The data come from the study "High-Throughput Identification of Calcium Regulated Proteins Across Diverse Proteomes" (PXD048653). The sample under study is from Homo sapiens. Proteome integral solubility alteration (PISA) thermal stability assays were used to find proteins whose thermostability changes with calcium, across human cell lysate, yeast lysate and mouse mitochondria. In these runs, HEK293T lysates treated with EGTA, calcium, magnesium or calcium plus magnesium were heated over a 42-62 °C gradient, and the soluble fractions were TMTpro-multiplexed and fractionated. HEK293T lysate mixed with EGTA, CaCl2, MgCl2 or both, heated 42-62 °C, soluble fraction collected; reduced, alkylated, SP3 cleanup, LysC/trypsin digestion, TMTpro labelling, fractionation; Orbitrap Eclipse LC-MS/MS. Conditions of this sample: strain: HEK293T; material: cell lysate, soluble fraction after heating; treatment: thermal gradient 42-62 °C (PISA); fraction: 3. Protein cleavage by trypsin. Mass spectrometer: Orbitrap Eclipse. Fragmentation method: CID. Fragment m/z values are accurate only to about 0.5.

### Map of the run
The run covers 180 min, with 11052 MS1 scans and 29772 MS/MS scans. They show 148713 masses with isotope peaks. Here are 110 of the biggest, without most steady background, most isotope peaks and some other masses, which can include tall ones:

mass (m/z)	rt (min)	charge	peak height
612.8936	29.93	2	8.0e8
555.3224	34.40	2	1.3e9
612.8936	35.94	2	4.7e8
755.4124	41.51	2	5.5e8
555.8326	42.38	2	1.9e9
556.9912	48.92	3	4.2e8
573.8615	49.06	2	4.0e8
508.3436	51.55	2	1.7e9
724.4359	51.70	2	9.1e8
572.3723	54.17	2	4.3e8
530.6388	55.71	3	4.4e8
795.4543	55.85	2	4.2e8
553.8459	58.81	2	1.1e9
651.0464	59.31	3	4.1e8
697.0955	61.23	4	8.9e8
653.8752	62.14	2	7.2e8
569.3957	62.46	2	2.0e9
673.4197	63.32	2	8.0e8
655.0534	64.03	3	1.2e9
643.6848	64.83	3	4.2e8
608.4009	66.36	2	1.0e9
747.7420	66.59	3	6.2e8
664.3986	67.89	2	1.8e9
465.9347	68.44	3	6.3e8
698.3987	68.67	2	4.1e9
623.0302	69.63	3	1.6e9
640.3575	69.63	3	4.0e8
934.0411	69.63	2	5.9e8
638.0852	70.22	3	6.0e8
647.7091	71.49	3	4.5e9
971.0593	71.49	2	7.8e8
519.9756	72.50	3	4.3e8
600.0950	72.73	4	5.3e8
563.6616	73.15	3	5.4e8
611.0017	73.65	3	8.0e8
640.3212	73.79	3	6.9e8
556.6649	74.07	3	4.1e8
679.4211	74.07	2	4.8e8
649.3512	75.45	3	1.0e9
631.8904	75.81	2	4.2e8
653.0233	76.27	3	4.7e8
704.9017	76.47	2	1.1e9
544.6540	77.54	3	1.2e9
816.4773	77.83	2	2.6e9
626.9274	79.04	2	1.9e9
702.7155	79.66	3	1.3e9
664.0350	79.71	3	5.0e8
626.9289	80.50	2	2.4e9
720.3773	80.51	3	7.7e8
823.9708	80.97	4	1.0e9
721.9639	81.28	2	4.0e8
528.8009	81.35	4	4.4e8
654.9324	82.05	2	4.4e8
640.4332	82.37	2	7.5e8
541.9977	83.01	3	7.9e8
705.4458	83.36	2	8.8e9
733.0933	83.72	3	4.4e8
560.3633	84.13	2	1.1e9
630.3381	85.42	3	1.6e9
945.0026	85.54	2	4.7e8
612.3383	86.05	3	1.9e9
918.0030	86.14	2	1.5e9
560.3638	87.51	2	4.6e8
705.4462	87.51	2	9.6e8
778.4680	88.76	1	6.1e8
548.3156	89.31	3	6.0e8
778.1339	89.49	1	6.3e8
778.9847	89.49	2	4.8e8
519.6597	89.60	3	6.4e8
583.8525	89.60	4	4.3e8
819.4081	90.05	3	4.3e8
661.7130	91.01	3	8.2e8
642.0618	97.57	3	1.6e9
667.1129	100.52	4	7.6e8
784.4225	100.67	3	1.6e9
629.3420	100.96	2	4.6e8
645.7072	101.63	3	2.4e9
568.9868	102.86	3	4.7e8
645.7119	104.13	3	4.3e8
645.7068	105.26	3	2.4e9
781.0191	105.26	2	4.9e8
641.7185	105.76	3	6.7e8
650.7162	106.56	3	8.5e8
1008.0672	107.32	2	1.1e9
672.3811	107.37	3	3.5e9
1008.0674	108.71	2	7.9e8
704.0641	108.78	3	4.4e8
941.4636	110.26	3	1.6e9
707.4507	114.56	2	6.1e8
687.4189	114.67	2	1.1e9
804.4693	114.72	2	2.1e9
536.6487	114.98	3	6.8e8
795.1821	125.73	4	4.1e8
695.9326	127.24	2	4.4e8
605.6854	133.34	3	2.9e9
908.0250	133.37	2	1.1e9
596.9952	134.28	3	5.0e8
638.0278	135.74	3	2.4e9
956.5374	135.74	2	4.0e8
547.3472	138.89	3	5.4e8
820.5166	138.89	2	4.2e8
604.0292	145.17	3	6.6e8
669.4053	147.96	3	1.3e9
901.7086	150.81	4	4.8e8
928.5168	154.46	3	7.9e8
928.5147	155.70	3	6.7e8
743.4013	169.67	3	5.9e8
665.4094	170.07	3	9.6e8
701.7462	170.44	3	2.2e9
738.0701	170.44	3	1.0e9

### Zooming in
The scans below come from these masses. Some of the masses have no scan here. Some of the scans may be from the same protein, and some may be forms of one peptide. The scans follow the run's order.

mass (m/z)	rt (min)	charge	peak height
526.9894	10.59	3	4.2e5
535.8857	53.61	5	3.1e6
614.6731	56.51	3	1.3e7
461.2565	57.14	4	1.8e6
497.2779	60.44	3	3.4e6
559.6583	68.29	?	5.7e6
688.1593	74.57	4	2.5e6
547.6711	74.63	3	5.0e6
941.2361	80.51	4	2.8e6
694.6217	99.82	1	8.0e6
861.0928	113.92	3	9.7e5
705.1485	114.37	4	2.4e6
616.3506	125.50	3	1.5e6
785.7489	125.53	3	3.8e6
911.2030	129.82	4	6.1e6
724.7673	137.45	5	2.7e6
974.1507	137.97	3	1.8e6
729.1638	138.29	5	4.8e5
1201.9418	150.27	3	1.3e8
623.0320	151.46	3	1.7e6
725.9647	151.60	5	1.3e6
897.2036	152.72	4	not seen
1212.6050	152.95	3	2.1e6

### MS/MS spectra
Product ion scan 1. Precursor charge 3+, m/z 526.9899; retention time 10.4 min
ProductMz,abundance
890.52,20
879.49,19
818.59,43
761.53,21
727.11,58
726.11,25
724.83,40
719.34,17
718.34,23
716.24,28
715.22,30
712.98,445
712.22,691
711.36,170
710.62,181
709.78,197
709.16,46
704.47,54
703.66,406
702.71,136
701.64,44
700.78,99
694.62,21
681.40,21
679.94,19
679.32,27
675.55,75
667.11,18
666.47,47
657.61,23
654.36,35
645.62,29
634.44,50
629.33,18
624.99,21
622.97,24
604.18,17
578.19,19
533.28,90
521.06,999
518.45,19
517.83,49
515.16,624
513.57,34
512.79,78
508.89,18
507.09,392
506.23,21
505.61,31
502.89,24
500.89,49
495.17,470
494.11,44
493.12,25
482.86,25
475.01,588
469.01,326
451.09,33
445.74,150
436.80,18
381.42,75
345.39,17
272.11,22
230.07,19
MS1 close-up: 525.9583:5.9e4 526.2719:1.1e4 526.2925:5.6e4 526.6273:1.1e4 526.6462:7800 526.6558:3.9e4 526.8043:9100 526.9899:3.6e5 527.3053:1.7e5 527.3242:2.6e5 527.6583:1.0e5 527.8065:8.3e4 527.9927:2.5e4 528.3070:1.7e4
Leading candidate: [+304.2071]-IDREGK[+304.2071]PR (98%)
From: Small ribosomal subunit protein eS12 (RPS12, P25398)
Fragment assignments: 521.06 -> parent-H2O^3 | 469.01 -> b7^3 | 445.74 -> y5^2 | 702.71 -> b7^2 | 533.28 -> b2 | 381.42 -> y4^2 | 818.59 -> b4 | 654.36 -> b6^2 | 272.11 -> y2 | 761.53 -> y4 | 890.52 -> y5

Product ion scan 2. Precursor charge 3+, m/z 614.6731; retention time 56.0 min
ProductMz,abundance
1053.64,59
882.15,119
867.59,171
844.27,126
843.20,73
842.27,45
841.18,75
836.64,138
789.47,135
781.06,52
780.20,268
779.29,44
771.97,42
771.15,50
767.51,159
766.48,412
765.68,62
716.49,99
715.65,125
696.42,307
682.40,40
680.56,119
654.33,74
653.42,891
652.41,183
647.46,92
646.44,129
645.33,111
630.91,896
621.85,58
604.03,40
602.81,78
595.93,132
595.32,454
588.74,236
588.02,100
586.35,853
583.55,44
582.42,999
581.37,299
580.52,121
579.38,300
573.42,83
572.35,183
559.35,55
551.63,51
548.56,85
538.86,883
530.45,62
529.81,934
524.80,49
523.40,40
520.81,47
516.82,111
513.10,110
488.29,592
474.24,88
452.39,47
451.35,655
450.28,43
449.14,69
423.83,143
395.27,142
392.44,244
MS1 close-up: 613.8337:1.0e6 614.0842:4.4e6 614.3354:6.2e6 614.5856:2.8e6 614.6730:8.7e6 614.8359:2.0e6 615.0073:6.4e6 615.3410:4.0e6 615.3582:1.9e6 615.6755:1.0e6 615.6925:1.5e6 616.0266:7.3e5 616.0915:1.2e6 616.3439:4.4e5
Leading candidate: [+304.2071]-FAEHGETLAMK[+304.2071] (99%)
From: N-alpha-acetyltransferase 15, NatA auxiliary subunit (NAA15, Q9BXJ9) (or a close relative)
Fragment assignments: 582.42 -> y2 | 529.81 -> b7-H2O^2 | 630.91 -> b9^2 | 653.42 -> y3 | 538.86 -> b7^2 | 586.35 -> b8-H2O^2 | 451.35 -> y1 | 488.29 -> b6^2 | 595.32 -> b8^2 | 766.48 -> y4 | 652.41 -> b3 | 867.59 -> y5 | 767.51 -> y4+i | 423.83 -> b5^2 | 395.27 -> b4^2 | 789.47 -> b4 | 654.33 -> y3+i | 1053.64 -> y7 | 621.85 -> b9-H2O^2 | 583.55 -> y2+i | 523.40 -> b2

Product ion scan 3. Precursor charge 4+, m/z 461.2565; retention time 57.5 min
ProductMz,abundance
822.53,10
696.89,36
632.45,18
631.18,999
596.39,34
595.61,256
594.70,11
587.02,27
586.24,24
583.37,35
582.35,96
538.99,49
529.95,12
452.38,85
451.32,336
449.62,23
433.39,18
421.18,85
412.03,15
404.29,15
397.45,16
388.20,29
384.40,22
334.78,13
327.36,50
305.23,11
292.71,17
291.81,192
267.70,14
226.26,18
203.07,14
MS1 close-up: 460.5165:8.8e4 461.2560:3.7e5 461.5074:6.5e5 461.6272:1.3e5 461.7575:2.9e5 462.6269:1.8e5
Same neutral mass as scan 2, in a different charge state, but 2 min later. Shared peaks include scan 2's b7^2, b8^2, b9^2, y1 and y2.
Leading candidate: [+304.2071]-FAEHGETLAMK[+304.2071] (99%)
From: N-alpha-acetyltransferase 15, NatA auxiliary subunit (NAA15, Q9BXJ9) (or a close relative)
Fragment assignments: 631.18 -> b9^2 | 451.32 -> y1 | 595.61 -> b8^2 | 291.81 -> y2^2 | 582.35 -> y2 | 327.36 -> y3^2 | 538.99 -> b7^2 | 583.37 -> y2+i | 586.24 -> b8-H2O^2

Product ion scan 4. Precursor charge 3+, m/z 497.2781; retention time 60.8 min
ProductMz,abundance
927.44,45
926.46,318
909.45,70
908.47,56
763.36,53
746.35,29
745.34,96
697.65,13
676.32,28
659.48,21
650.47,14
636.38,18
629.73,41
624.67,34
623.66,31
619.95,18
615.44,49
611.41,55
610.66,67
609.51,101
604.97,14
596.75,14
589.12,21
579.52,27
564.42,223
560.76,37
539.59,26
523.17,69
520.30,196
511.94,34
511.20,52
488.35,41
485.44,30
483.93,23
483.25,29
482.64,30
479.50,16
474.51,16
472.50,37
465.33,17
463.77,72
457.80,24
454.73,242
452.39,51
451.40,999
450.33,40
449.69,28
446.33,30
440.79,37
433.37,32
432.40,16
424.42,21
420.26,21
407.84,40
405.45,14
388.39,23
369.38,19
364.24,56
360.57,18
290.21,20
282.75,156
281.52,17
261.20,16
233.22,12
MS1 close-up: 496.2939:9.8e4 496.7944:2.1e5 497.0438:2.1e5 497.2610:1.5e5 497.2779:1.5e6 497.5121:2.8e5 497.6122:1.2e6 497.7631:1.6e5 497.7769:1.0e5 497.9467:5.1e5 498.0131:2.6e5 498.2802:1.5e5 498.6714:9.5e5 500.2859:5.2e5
Leading candidate: IFANTESYLK[+304.2071] (99%)
From: Nuclear cap-binding protein subunit 1 (NCBP1, Q09161)
Fragment assignments: 451.40 -> y1 | 926.46 -> b8 | 454.73 -> b8-H2O^2 | 564.42 -> y2 | 520.30 -> b9^2 | 282.75 -> y2^2 | 745.34 -> b7-H2O | 763.36 -> b7 | 452.39 -> y1+i | 615.44 -> y8^2 | 927.44 -> b8+i | 472.50 -> y5^2 | 433.37 -> y1-H2O | 446.33 -> b4 | 746.35 -> b7-H2O+i | 676.32 -> b6

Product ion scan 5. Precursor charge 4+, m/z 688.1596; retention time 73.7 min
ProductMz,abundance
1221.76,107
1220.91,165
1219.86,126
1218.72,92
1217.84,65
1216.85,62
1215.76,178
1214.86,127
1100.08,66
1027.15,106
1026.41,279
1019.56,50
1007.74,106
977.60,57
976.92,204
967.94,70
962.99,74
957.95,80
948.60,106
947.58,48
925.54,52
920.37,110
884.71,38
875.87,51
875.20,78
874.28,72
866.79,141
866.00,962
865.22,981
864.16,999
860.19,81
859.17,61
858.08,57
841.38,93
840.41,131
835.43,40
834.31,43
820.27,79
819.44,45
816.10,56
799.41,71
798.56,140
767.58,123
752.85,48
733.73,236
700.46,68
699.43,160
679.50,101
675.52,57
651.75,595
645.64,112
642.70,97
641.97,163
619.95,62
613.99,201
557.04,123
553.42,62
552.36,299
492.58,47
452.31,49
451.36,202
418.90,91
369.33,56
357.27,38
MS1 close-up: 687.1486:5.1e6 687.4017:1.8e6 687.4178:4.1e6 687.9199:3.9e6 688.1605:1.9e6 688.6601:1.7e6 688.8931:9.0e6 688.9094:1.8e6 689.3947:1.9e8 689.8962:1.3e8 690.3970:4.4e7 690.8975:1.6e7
Leading candidate: [+304.2071]-K[+304.2071]VFEGNRPTNSIVFTK[+304.2071] (99%)
From: Glucose-6-phosphate isomerase (GPI, P06744)
Fragment assignments: 651.75 -> b12^3 | 552.36 -> y2 | 1026.41 -> b13^2 | 733.73 -> b14^3 or y10^2 | 976.92 -> b12^2 | 451.36 -> y1 | 613.99 -> b11^3 | 699.43 -> y3 | 798.56 -> y4 | 557.04 -> b4^2 or y7^2 | 920.37 -> b11^2 | 948.60 -> y14-H2O^2 | 642.70 -> b6^2 | 418.90 -> b2^2 | 799.41 -> y4+i | 700.46 -> y3+i | 553.42 -> y2+i | 369.33 -> b1^2 | 452.31 -> y1+i | 492.58 -> b3^2

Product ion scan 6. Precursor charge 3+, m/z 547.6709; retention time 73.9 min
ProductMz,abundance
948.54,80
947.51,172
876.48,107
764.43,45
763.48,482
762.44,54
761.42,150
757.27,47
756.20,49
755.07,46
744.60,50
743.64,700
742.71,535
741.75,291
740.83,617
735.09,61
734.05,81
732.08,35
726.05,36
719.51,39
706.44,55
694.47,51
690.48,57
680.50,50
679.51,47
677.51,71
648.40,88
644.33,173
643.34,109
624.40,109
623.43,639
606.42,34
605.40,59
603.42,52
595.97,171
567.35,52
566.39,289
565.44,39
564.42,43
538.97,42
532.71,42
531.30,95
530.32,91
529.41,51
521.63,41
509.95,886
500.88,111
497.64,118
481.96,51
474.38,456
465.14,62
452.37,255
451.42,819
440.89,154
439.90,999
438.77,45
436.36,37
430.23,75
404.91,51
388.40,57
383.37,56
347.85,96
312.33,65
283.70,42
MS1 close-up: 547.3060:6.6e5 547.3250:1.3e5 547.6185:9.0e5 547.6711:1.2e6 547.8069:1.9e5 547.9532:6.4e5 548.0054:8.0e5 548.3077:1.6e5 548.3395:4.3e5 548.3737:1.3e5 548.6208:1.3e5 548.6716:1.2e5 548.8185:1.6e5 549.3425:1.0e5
Leading candidate: [+304.2071]-MLVDLAK[+304.2071]SR (90%); or [+304.2071]-MLVIDASK[+304.2071]R (5%)
From: Glucose-6-phosphate isomerase (GPI, P06744)
Fragment assignments under the best match: 439.90 -> y5^2 | 763.48 -> b4 | 474.38 -> b6^2 | 947.51 -> b6 | 497.64 -> y6^2 | 876.48 -> b5 | 347.85 -> y3^2 | 531.30 -> b2-H2O | 648.40 -> b3 | 734.05 -> b8^2 | 948.54 -> b6+i | 690.48 -> b7^2 | 383.37 -> y4^2 | 603.42 -> y8^2 | 694.47 -> y3 | 438.77 -> b5^2 | 764.43 -> b4+i | 436.36 -> b1

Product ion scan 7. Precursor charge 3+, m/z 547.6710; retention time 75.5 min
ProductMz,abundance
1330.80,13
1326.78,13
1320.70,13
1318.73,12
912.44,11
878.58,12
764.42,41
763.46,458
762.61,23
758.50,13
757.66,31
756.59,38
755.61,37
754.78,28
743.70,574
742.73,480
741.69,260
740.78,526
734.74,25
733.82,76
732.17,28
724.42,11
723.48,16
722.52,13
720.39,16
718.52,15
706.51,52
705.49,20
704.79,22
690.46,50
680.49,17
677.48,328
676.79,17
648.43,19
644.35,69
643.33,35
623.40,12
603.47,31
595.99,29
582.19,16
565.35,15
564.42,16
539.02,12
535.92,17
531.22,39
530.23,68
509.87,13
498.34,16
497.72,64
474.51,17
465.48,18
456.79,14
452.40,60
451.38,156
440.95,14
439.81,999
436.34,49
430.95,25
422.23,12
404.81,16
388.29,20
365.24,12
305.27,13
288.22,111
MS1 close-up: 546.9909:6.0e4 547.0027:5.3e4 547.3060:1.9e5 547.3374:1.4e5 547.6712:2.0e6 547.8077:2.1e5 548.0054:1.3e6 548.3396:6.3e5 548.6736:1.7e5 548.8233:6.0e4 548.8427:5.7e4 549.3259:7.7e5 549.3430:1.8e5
The same precursor as scan 6, but 2 min later. Recurring here: that scan's b1, b4, b7^2, b8^2, y5^2 and y8^2.
Leading candidate: [+304.2071]-MLVDLAK[+304.2071]SR (95%)
From: Glucose-6-phosphate isomerase (GPI, P06744)
Fragment assignments: 439.81 -> y5^2 | 763.46 -> b4 | 677.48 -> y3-NH3 | 733.82 -> b8^2 | 690.46 -> b7^2 | 436.34 -> b1 | 764.42 -> b4+i | 603.47 -> y8^2 | 430.95 -> y5-H2O^2

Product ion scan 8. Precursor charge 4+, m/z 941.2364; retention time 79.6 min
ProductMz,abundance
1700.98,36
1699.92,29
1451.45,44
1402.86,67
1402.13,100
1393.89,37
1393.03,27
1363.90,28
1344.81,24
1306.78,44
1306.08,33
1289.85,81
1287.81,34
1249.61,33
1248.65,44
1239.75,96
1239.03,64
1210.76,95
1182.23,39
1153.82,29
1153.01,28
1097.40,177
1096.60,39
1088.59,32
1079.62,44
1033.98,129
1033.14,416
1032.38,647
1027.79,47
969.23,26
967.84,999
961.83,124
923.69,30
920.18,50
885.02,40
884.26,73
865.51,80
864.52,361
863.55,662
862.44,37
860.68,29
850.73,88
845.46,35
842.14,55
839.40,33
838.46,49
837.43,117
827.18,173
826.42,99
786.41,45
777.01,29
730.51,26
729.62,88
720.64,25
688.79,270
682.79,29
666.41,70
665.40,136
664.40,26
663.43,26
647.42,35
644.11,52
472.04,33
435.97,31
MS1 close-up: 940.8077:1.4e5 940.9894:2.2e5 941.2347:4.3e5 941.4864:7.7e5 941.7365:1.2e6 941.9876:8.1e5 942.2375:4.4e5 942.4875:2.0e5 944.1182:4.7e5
Leading candidate: [+304.2071]-TASTPTPPQTGGGLEPQAN[+0.9840]GETPQVAVIVRPDDR (80%)
From: Eukaryotic translation initiation factor 4 gamma 1 (EIF4G1, Q04637), if the peptide is right
Fragment assignments: 863.55 -> b6 | 1032.38 -> y19^2 | 864.52 -> b6+i | 688.79 -> y19^3 | 665.40 -> b4 | 1402.13 -> y27^2 | 826.42 -> y24^3 or y15^2 | 729.62 -> b13^2 | 850.73 -> b15^2 | 666.41 -> b4+i | 1096.60 -> y20^2 | 1700.98 -> b15+i | 647.42 -> b4-H2O | 845.46 -> b6-H2O | 435.97 -> y7^2 | 1699.92 -> b15 | 1153.01 -> y21^2

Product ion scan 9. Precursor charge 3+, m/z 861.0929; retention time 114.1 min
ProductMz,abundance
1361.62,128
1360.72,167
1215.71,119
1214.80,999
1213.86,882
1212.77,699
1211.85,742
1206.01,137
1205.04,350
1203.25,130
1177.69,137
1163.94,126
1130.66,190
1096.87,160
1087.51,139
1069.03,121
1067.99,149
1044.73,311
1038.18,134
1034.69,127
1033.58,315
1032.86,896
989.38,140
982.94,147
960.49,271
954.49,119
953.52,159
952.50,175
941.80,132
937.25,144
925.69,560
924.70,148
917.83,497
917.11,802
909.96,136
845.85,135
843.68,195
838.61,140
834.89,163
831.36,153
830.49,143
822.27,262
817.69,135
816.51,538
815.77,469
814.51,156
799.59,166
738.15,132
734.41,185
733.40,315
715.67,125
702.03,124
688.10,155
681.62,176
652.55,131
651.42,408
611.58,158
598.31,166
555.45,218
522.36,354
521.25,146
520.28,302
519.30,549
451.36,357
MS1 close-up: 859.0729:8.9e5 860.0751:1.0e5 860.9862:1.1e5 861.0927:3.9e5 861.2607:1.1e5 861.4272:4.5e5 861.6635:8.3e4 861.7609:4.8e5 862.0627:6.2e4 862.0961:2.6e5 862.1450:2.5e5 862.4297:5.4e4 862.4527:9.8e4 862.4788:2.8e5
Leading candidate: [+304.2071]-C[+57.0215]LC[+57.0215]VDRLPPGFNDVDALC[+57.0215]R (90%)
From: Ribonucleoprotein PTB-binding 1 (RAVER1, Q8IY67)
Fragment assignments: 519.30 -> y4 | 815.77 -> y14^2 | 733.40 -> y6 | 555.45 -> y9^2 | 734.41 -> y6+i | 952.50 -> b5 | 1360.72 -> y12 | 611.58 -> b7^2 | 831.36 -> y7-NH3 | 1067.99 -> b16^2 | 1361.62 -> y12+i

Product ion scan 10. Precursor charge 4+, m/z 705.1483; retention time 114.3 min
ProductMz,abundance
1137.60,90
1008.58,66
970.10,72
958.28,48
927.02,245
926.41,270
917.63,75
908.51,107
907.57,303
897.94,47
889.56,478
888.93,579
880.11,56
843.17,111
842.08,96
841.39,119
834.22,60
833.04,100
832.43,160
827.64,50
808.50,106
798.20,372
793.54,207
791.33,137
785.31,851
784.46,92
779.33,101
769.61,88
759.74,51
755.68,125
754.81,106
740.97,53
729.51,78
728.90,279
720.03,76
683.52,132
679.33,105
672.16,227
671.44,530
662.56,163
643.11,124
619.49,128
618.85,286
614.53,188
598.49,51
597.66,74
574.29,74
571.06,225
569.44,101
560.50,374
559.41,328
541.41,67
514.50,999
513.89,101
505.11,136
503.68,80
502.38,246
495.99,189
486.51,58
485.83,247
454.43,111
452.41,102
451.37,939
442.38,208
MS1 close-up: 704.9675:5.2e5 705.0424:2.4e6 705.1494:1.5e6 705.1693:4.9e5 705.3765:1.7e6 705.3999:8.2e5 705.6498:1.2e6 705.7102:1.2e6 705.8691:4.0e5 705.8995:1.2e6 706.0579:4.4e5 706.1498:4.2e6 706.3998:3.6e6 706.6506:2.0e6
Leading candidate: unidentified

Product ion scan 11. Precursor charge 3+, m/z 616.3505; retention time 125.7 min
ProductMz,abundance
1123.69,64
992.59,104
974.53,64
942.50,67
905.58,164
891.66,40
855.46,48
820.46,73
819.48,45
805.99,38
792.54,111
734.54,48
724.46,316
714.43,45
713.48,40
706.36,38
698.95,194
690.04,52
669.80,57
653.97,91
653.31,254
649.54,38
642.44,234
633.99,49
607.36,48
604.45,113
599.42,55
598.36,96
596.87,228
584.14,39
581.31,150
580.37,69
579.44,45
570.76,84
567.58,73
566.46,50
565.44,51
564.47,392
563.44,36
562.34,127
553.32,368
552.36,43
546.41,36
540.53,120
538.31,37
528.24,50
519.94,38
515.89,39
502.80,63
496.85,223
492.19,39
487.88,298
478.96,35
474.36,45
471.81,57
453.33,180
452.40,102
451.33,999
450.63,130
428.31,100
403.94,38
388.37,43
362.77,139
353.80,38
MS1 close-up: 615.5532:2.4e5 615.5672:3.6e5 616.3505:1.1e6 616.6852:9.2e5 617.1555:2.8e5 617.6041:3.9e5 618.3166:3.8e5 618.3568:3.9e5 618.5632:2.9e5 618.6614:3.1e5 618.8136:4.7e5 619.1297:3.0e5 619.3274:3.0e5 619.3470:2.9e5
Leading candidate: [+304.2071]-YIPNISMC[+57.0215]LK[+304.2071] (99%)
From: Condensin-2 complex subunit D3 (NCAPD3, P42695)
Fragment assignments: 451.33 -> y1 | 564.47 -> y2 | 553.32 -> a2 or b7-H2O^2 | 724.46 -> y3 | 487.88 -> b6-H2O^2 | 642.44 -> b8^2 | 496.85 -> b6^2 | 698.95 -> b9^2 | 453.33 -> b5^2 | 905.58 -> b5 | 581.31 -> b2 | 362.77 -> y3^2 | 562.34 -> b7^2 | 792.54 -> b4 | 992.59 -> b6 | 452.40 -> y1+i | 428.31 -> y4^2 | 942.50 -> y5 | 1123.69 -> b7 | 471.81 -> y5^2 | 565.44 -> y2+i | 528.24 -> y6^2 | 855.46 -> y4 | 546.41 -> y2-H2O

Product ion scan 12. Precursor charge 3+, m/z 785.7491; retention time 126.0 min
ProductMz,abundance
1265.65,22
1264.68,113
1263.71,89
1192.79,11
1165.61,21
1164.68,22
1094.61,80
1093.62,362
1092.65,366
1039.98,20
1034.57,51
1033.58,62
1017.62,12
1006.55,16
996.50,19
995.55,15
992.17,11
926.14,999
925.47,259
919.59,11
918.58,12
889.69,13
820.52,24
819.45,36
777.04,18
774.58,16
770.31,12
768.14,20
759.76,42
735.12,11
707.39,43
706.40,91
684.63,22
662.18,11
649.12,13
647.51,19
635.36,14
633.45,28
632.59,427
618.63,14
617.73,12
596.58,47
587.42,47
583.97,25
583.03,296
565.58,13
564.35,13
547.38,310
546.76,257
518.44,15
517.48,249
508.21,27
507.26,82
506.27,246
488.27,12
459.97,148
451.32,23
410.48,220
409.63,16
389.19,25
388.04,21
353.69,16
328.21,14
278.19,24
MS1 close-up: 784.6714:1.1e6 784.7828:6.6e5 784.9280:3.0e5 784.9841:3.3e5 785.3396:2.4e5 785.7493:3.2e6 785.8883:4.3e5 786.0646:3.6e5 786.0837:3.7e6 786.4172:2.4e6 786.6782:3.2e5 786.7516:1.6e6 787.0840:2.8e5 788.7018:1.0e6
Leading candidate: [+304.2071]-SGDAAIVDMVPGK[+304.2071]PMC[+57.0215]V (99%)
From: Elongation factor 1-alpha 1 (EEF1A1, P68104) (or a close relative)
Fragment assignments: 632.59 -> b10^2 | 1092.65 -> y7 | 583.03 -> b9^2 | 925.47 -> b13^2 | 546.76 -> y7^2 | 517.48 -> b8^2 | 506.27 -> y4 | 410.48 -> b6^2 | 459.97 -> b7^2 | 706.40 -> b5 | 1263.71 -> b10 | 507.26 -> y4+i | 1033.58 -> b8 | 1034.57 -> b8+i | 596.58 -> y8^2 | 587.42 -> y8-H2O^2 | 707.39 -> b5+i | 819.45 -> b6 | 820.52 -> b6+i | 278.19 -> y2 | 1164.68 -> b9

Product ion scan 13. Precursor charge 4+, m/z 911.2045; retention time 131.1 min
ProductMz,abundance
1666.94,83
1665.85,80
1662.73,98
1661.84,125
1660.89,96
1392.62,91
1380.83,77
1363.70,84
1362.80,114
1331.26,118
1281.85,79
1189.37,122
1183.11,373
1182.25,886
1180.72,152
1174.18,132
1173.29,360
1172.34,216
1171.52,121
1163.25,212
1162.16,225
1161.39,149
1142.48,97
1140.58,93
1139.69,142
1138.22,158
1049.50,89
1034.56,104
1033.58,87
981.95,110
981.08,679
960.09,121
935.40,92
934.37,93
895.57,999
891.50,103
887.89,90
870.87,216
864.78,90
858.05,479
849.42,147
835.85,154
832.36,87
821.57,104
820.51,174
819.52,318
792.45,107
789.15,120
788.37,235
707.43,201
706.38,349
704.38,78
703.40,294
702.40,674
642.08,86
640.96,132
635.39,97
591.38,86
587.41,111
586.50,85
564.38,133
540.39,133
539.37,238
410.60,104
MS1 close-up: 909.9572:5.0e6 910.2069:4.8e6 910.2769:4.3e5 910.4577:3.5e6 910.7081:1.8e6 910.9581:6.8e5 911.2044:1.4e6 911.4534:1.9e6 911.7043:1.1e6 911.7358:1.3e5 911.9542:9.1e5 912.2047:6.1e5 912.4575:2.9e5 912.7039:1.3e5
Leading candidate: [+304.2071]-SGDAAIVDM[+15.9949]VPGK[+304.2071]PMC[+57.0215]VESFSDYPPLGR with a sodium ion in place of a proton (+21.982 Da); the site is not settled (40%)
From: Elongation factor 1-alpha 1 (EEF1A1, P68104) (or a close relative), if the peptide is right
Fragment assignments: 1182.25 -> y18^2 | 702.40 -> y6 | 1173.29 -> y18-H2O^2 | 706.38 -> b5 | 819.52 -> b6 | 703.40 -> y6+i | 539.37 -> y5 | 707.43 -> b5+i | 820.51 -> b6+i | 1180.72 -> b9 | 564.38 -> b3 | 1362.80 -> y21^2 | 1034.56 -> y9-NH3 | 635.39 -> b4 | 1033.58 -> b8

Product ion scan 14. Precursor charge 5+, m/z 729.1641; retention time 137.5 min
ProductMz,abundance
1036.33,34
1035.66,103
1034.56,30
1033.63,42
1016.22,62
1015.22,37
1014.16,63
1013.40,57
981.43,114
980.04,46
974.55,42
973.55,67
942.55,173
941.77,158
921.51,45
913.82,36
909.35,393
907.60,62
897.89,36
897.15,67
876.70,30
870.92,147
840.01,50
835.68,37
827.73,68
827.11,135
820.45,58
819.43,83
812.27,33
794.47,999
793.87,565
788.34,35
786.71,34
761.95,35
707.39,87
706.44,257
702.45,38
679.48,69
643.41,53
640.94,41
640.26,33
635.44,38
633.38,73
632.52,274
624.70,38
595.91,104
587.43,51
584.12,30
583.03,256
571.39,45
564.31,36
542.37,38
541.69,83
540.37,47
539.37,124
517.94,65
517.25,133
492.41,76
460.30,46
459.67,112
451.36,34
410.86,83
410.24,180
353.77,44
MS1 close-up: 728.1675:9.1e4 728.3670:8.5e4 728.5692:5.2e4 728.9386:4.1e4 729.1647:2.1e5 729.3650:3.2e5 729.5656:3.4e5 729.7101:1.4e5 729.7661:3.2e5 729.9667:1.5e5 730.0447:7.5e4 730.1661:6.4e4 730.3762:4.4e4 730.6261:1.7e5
Leading candidate: [+304.2071]-SGDAAIVDMVPGK[+304.2071]PM[+15.9949]C[+57.0215]VESFSDYPPLGR with a sodium ion in place of a proton (+21.982 Da); the site is not settled (30%); or [+304.2071]-SGDAAIVDMVP[+15.9949]GK[+304.2071]PMC[+57.0215]VESFSDYPPLGR with a sodium ion in place of a proton (+21.982 Da) (unlocalised) (5%)
From: Elongation factor 1-alpha 1 (EEF1A1, P68104) (or a close relative), if the peptide is right
Fragment assignments under the best match: 793.87 -> y18^3 | 632.52 -> b10^2 | 706.44 -> b5 | 583.03 -> b9^2 | 410.24 -> b6^2 | 827.11 -> y19^3 | 539.37 -> y5 | 707.39 -> b5+i | 819.43 -> b6 | 897.15 -> y15^2 | 540.37 -> y5+i | 635.44 -> b4 | 702.45 -> y6 | 564.31 -> b3

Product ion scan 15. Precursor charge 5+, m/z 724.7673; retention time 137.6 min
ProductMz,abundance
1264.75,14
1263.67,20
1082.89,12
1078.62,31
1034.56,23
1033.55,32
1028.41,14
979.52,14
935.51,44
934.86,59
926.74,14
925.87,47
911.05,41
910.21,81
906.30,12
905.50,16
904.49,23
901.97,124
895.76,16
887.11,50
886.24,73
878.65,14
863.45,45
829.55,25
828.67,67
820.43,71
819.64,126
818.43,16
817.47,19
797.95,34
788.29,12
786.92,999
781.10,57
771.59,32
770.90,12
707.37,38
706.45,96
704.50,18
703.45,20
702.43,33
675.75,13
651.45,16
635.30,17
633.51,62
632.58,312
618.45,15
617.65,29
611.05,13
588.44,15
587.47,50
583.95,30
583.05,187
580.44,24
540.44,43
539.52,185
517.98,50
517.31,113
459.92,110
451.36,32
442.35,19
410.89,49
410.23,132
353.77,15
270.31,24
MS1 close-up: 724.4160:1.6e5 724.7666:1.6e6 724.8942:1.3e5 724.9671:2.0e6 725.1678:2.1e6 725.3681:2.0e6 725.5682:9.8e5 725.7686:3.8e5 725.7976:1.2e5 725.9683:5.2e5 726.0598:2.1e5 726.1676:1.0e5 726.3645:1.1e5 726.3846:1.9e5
Against scan 12, the neutral mass is about 1264.57 Da heavier. The peaks in common include that scan's b5, b6, b6^2, b7^2, b9^2, b10, b10^2 and b13^2.
Leading candidate: [+304.2071]-SGDAAIVDMVPGK[+304.2071]PM[+15.9949]C[+57.0215]VESFSDYPPLGR (90%)
From: Elongation factor 1-alpha 1 (EEF1A1, P68104) (or a close relative)
Fragment assignments: 632.58 -> b10^2 | 583.05 -> b9^2 | 539.52 -> y5 | 410.23 -> b6^2 | 819.64 -> b6 | 517.31 -> b8^2 or y9-H2O^2 | 459.92 -> b7^2 | 706.45 -> b5 | 886.24 -> y15^2 | 925.87 -> b13^2 | 863.45 -> y20^3 | 540.44 -> y5+i | 707.37 -> b5+i | 702.43 -> y6 | 270.31 -> y5^2 | 904.49 -> y8 | 1263.67 -> b10 | 703.45 -> y6+i | 905.50 -> y8+i | 1264.75 -> b10+i

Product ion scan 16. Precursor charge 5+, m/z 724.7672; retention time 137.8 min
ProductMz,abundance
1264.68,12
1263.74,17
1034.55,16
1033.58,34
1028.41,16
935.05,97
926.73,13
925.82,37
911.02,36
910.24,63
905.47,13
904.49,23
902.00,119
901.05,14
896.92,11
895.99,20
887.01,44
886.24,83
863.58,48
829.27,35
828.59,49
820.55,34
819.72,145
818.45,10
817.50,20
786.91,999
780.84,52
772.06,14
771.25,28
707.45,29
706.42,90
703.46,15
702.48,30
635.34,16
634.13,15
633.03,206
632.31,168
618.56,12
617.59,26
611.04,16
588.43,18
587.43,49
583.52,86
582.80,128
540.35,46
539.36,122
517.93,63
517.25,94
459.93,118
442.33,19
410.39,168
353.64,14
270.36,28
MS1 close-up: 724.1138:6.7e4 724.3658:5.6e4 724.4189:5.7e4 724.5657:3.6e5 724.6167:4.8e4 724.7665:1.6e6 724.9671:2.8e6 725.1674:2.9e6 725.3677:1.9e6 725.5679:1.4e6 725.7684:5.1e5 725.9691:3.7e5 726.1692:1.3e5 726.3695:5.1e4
Same precursor as scan 15 and at about the same time. Recurring here: scan 15's b9^2, b10^2, b13^2, y5, y5^2, y6, y8 and y15^2.
Leading candidate: [+304.2071]-SGDAAIVDMVPGK[+304.2071]PM[+15.9949]C[+57.0215]VESFSDYPPLGR (90%)
From: Elongation factor 1-alpha 1 (EEF1A1, P68104) (or a close relative)
Fragment assignments: 410.39 -> b6^2 | 632.31 -> b10^2 | 819.72 -> y19^3 or b6 | 582.80 -> b9^2 | 539.36 -> y5 | 459.93 -> b7^2 | 517.25 -> b8^2 or y9-H2O^2 | 706.42 -> b5 | 886.24 -> y15^2 | 828.59 -> y14-H2O^2 | 540.35 -> y5+i | 925.82 -> b13^2 | 702.48 -> y6 | 707.45 -> b5+i | 270.36 -> y5^2 | 904.49 -> y8 | 817.50 -> y7 | 703.46 -> y6+i | 905.47 -> y8+i | 818.45 -> y7+i

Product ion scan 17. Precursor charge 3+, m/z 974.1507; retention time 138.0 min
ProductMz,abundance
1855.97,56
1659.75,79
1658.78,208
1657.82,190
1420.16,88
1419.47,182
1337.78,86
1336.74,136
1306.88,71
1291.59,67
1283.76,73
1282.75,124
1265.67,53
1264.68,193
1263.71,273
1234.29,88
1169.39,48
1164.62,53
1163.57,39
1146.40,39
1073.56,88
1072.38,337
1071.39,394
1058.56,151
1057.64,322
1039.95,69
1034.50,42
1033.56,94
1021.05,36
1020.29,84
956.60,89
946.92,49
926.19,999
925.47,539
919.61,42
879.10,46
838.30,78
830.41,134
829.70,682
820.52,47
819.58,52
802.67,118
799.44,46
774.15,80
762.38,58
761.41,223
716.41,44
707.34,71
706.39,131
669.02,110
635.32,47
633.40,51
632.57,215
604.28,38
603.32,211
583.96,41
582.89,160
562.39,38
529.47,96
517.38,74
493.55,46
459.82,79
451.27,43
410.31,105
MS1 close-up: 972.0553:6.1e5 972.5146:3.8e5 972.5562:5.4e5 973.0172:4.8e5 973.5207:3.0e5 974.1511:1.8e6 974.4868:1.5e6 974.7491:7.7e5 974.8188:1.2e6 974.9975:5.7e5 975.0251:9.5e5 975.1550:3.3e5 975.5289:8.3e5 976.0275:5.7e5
Compared with scan 12, the neutral mass is about 565.20 Da heavier. Shared peaks include scan 12's b6^2, b7^2, b8, b9, b9^2, b10, b10^2 and b13^2. Shifted by that mass, divided by the ion's charge: that scan's y4 to 1071.39 (y9 here), y7 to 1657.82 (y12 here), y7^2 to 829.70 (y12^2 here), y8^2 to 879.10 (y13^2 here).
Leading candidate: [+304.2071]-SGDAAIVDMVPGK[+304.2071]PMC[+57.0215]VESFSD (90%)
From: Elongation factor 1-alpha 1 (EEF1A1, P68104) (or a close relative)
Fragment assignments: 829.70 -> y12^2 | 925.47 -> b13^2 | 1071.39 -> y9 | 1072.38 -> y9+i | 1263.71 -> b10 | 632.57 -> b10^2 | 1658.78 -> y12+i | 1264.68 -> b10+i | 1657.82 -> y12 | 582.89 -> b9^2 | 706.39 -> b5 | 410.31 -> b6^2 | 1033.56 -> b8 | 459.82 -> b7^2 | 707.34 -> b5+i | 1164.62 -> b9 | 819.58 -> b6 | 1169.39 -> b17^2 | 635.32 -> b4 | 879.10 -> y13^2 | 1034.50 -> b8+i

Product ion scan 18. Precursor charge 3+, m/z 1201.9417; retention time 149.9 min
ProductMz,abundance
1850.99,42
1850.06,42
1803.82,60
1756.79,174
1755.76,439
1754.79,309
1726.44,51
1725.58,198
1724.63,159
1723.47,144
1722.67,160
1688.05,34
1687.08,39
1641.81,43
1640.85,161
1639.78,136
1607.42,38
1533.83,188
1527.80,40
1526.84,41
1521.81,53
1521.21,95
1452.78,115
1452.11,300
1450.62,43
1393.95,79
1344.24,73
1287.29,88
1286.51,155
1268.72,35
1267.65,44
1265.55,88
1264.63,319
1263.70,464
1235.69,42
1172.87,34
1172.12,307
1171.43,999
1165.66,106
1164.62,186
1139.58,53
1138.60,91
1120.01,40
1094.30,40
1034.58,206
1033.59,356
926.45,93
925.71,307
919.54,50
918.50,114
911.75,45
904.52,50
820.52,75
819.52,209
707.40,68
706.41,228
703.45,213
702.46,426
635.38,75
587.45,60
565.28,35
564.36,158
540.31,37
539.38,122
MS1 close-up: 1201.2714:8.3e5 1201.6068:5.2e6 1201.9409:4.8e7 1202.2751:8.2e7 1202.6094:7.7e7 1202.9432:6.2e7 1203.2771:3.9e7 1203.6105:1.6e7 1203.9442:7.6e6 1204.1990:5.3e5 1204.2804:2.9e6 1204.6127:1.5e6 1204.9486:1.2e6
Compared with scan 16, this peptide measures about 16.00 Da lighter. The peaks in common include that scan's b5, b13^2, y5, y6 and y8.
Leading candidate: [+304.2071]-SGDAAIVDMVPGK[+304.2071]PMC[+57.0215]VESFSDYPPLGR (99%)
From: Elongation factor 1-alpha 1 (EEF1A1, P68104) (or a close relative)
Fragment assignments: 1171.43 -> y18^2 | 1263.70 -> b10 | 702.46 -> y6 | 1033.59 -> b8 | 1264.63 -> b10+i | 1754.79 -> y15 | 925.71 -> b13^2 | 1452.11 -> b22^2 | 706.41 -> b5 | 703.45 -> y6+i | 819.52 -> b6 | 1164.62 -> b9 | 564.36 -> b3 | 1286.51 -> y20^2 | 1639.78 -> y14-H2O | 539.38 -> y5 | 918.50 -> b7 | 1165.66 -> b9+i | 1521.21 -> y25^2 | 1138.60 -> y10 | 635.38 -> b4 | 707.40 -> b5+i | 1139.58 -> y10+i | 919.54 -> b7+i | 904.52 -> y8 | 1267.65 -> y11 | 1850.06 -> b13 | 1235.69 -> a10 | 1850.99 -> b13+i | 1526.84 -> y13 | 1527.80 -> y13+i | 1094.30 -> y16^2 | 1687.08 -> b26^2 | 540.31 -> y5+i | 1268.72 -> y11+i | 565.28 -> b3+i

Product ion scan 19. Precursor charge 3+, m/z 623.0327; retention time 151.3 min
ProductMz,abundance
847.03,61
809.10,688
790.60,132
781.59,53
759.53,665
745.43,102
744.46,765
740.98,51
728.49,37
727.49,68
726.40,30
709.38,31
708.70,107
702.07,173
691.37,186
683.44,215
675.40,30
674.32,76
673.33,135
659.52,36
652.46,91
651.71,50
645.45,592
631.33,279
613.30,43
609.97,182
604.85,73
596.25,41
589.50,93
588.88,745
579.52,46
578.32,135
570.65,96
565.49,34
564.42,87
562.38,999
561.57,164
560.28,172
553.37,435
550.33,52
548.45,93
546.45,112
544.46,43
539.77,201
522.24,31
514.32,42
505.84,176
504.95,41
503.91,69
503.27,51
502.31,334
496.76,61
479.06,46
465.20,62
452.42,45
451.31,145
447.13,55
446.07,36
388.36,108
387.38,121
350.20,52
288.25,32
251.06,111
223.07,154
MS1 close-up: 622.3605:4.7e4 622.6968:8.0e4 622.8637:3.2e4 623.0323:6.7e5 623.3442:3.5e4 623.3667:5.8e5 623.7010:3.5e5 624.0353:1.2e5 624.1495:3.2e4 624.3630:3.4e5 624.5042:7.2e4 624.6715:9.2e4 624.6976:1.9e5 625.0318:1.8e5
Leading candidate: SYVDLLK[+304.2071]LEDVLR (99%)
From: N-alpha-acetyltransferase 15, NatA auxiliary subunit (NAA15, Q9BXJ9)
Fragment assignments: 562.38 -> b7^2 | 744.46 -> y6 | 588.88 -> y7^2 | 809.10 -> y11^2 | 759.53 -> y10^2 | 645.45 -> y8^2 | 553.37 -> b7-H2O^2 | 502.31 -> y4 | 631.33 -> y5 | 683.44 -> b9^2 | 539.77 -> y11^3 | 691.37 -> b6 | 609.97 -> b8-H2O^2 | 702.07 -> y9^2 | 560.28 -> b5-H2O | 223.07 -> a2 | 673.33 -> b6-H2O | 578.32 -> b5 | 790.60 -> b11^2 | 387.38 -> y3 | 251.06 -> b2 | 745.43 -> y6+i | 674.32 -> b6-H2O+i | 465.20 -> b4 | 847.03 -> b12^2 | 550.33 -> a5 | 350.20 -> b3 | 503.27 -> y4+i | 740.98 -> b10^2 | 579.52 -> b5+i | 613.30 -> y5-H2O | 288.25 -> y2 | 726.40 -> y6-H2O

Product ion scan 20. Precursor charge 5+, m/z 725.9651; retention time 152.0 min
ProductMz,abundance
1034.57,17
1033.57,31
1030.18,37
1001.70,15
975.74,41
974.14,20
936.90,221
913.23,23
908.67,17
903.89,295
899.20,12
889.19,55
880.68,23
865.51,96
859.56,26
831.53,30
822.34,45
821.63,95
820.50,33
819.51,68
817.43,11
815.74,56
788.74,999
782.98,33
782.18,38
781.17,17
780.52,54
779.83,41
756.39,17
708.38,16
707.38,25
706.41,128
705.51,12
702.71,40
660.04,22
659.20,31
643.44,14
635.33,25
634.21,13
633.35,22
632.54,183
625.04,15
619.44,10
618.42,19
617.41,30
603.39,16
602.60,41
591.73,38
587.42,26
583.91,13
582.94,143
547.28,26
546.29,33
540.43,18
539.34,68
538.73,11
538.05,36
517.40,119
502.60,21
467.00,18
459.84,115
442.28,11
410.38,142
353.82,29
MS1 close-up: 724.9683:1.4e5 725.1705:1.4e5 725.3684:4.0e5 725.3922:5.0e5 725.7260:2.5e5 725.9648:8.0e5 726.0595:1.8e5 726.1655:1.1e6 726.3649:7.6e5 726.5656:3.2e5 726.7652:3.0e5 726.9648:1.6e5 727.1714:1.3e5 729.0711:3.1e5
Against scan 18, the neutral mass is about 21.99 Da heavier. Recurring here: scan 18's b4, b5, b6 and y5.
Leading candidate: [+304.2071]-SGDAAIVDMVPGK[+304.2071]PMC[+57.0215]VESFSDYPPLGR with a sodium ion in place of a proton (+21.982 Da); the site is not settled (90%)
From: Elongation factor 1-alpha 1 (EEF1A1, P68104) (or a close relative)
Fragment assignments: 788.74 -> y18^3 | 903.89 -> y21^3 | 936.90 -> y22^3 | 632.54 -> b10^2 | 582.94 -> b9^2 | 410.38 -> b6^2 | 706.41 -> b5 | 517.40 -> b8^2 or y9-H2O^2 | 459.84 -> b7^2 | 865.51 -> y20^3 | 821.63 -> y19^3 | 819.51 -> b6 | 539.34 -> y5 | 889.19 -> y15^2 | 546.29 -> b3-H2O | 820.50 -> b6+i | 617.41 -> b4-H2O | 707.38 -> b5+i | 635.33 -> b4 | 540.43 -> y5+i

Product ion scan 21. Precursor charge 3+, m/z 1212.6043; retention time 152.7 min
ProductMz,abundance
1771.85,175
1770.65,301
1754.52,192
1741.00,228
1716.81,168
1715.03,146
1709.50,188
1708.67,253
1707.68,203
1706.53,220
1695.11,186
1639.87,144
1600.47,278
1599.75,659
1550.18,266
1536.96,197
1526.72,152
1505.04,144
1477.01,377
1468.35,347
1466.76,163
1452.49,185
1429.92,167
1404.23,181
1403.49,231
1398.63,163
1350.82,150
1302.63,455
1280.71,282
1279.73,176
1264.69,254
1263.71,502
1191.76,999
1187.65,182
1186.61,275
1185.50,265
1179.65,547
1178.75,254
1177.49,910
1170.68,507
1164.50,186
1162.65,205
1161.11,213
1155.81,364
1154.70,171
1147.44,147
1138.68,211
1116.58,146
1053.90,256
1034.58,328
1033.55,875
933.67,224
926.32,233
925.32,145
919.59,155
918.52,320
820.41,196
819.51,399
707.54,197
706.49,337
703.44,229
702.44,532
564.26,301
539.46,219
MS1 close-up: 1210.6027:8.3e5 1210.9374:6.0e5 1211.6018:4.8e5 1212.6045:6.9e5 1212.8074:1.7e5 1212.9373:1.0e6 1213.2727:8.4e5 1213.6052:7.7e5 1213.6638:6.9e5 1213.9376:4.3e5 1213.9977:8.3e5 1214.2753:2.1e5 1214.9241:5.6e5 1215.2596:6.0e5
Leading candidate: [+304.2071]-SGDAAIVDMVPGK[+304.2071]PM[+31.9898]C[+57.0215]VESFSDYPPLGR (30%)
From: Elongation factor 1-alpha 1 (EEF1A1, P68104) (or a close relative), if the peptide is right
Fragment assignments: 1033.55 -> b8 | 702.44 -> y6 | 1263.71 -> b10 | 1302.63 -> y20^2 | 819.51 -> b6 | 706.49 -> b5 | 1034.58 -> b8+i | 918.52 -> b7 | 564.26 -> b3 | 1185.50 -> b17^2 | 1264.69 -> b10+i | 703.44 -> y6+i | 539.46 -> y5 | 1138.68 -> y10 or y17^2 | 707.54 -> b5+i | 1536.96 -> y25^2 | 820.41 -> b6+i | 1164.50 -> b9 | 919.59 -> b7+i | 1526.72 -> y13 | 1350.82 -> y21-H2O^2

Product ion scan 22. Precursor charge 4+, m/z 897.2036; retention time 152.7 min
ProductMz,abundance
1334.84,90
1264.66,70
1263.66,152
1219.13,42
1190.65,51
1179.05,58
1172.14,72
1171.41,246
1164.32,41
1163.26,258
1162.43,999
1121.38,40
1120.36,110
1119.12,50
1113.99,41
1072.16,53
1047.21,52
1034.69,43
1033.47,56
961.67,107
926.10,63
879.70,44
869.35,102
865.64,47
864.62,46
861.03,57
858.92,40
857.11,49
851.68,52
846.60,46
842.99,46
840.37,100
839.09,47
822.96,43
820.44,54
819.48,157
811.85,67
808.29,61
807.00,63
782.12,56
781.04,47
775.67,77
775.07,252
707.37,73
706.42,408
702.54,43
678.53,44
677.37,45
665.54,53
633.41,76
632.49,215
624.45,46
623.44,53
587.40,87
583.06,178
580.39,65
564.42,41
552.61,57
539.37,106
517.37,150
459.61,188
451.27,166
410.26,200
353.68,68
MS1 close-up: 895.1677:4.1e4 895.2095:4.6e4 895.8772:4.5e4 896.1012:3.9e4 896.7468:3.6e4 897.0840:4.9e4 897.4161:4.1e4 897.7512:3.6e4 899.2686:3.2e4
Against scan 18, the neutral mass is about 18.02 Da lighter. The peaks in common include scan 18's b3, b5, b6, b10, y5 and y6. Shifted by that mass, divided by the ion's charge: scan 18's y18^2 to 1162.43.
Leading candidate: [+304.2071]-SGDAAIVDMVPGK[+304.2071]PMC[+57.0215]VES[-18.0106]FSDYPPLGR (60%); or [+304.2071]-SGDAAIVDMVPGK[+304.2071]PMC[+57.0215]VESFSD[-18.0106]YPPLGR (10%); or [+304.2071]-SGDAAIVDMVPGK[+304.2071]PMC[+57.0215]VESFS[-18.0106]DYPPLGR (10%); or [+304.2071]-SGDAAIVDMVPGK[+304.2071]PMC[+57.0215]VE[-18.0106]SFSDYPPLGR (10%)
From: Elongation factor 1-alpha 1 (EEF1A1, P68104) (or a close relative)
Fragment assignments under the best match: 1162.43 -> y18^2 | 706.42 -> b5 | 775.07 -> y18^3 | 632.49 -> b10^2 | 410.26 -> b6^2 | 583.06 -> b9^2 | 819.48 -> b6 | 1263.66 -> b10 | 517.37 -> b8^2 or y9-H2O^2 | 539.37 -> y5 | 869.35 -> y15^2 | 1334.84 -> y21^2 | 707.37 -> b5+i | 1264.66 -> b10+i | 702.54 -> y6 | 564.42 -> b3

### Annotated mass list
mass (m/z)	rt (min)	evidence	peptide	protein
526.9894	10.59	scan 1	[+304.2071]-IDREGK[+304.2071]PR	RPS12
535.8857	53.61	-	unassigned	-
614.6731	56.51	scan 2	[+304.2071]-FAEHGETLAMK[+304.2071]	NAA15 (or a close relative)
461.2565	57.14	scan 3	[+304.2071]-FAEHGETLAMK[+304.2071]	NAA15 (or a close relative)
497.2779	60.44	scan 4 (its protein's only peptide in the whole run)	IFANTESYLK[+304.2071]	NCBP1 (rests on one peptide)
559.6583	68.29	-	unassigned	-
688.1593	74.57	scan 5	[+304.2071]-K[+304.2071]VFEGNRPTNSIVFTK[+304.2071]	GPI
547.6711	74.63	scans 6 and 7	[+304.2071]-MLVDLAK[+304.2071]SR	GPI
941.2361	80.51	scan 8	[+304.2071]-TASTPTPPQTGGGLEPQAN[+0.9840]GETPQVAVIVRPDDR (uncertain)	EIF4G1, if the peptide is right
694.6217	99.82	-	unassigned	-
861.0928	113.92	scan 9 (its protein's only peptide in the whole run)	[+304.2071]-C[+57.0215]LC[+57.0215]VDRLPPGFNDVDALC[+57.0215]R	RAVER1 (rests on one peptide)
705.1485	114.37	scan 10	unassigned	-
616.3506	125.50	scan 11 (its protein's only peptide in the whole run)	[+304.2071]-YIPNISMC[+57.0215]LK[+304.2071]	NCAPD3 (rests on one peptide)
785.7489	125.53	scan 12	[+304.2071]-SGDAAIVDMVPGK[+304.2071]PMC[+57.0215]V	EEF1A1 (or a close relative)
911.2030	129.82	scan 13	[+304.2071]-SGDAAIVDM[+15.9949]VPGK[+304.2071]PMC[+57.0215]VESFSDYPPLGR and a sodium ion in place of a proton (+21.982 Da), position not fixed by the fragments (only a guess)	EEF1A1 (or a close relative), if the peptide is right
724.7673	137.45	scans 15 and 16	[+304.2071]-SGDAAIVDMVPGK[+304.2071]PM[+15.9949]C[+57.0215]VESFSDYPPLGR	EEF1A1 (or a close relative)
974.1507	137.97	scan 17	[+304.2071]-SGDAAIVDMVPGK[+304.2071]PMC[+57.0215]VESFSD	EEF1A1 (or a close relative)
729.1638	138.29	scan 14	[+304.2071]-SGDAAIVDMVPGK[+304.2071]PM[+15.9949]C[+57.0215]VESFSDYPPLGR and a sodium ion in place of a proton (+21.982 Da), position not fixed by the fragments (only a guess)	EEF1A1 (or a close relative), if the peptide is right
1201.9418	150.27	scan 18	[+304.2071]-SGDAAIVDMVPGK[+304.2071]PMC[+57.0215]VESFSDYPPLGR	EEF1A1 (or a close relative)
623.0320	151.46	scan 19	SYVDLLK[+304.2071]LEDVLR	NAA15
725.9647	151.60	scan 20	[+304.2071]-SGDAAIVDMVPGK[+304.2071]PMC[+57.0215]VESFSDYPPLGR, carrying a sodium ion in place of a proton (+21.982 Da) at an undetermined site	EEF1A1 (or a close relative)
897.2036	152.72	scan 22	[+304.2071]-SGDAAIVDMVPGK[+304.2071]PMC[+57.0215]VES[-18.0106]FSDYPPLGR (site uncertain)	EEF1A1 (or a close relative)
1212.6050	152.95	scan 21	[+304.2071]-SGDAAIVDMVPGK[+304.2071]PM[+31.9898]C[+57.0215]VESFSDYPPLGR (only a guess)	EEF1A1 (or a close relative), if the peptide is right

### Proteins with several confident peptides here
- Scans 2, 3 and 19: 2 peptides of N-alpha-acetyltransferase 15, NatA auxiliary subunit (NAA15, Q9BXJ9). These scans cover residues 42-52 and 537-549 of its 866 residues. 1 of the peptides could also come from a close relative.
- Scans 5, 6 and 7: 2 peptides of Glucose-6-phosphate isomerase (GPI, P06744). These scans cover residues 67-75 and 466-481 of its 558 residues.
- Scans 12, 15, 16, 17, 18, 20 and 22: 3 peptides of Elongation factor 1-alpha 1 (EEF1A1, P68104). These scans cover residues 396-423 of its 462 residues. Each could also come from a close relative. Scans 13, 14 and 21 may belong here too.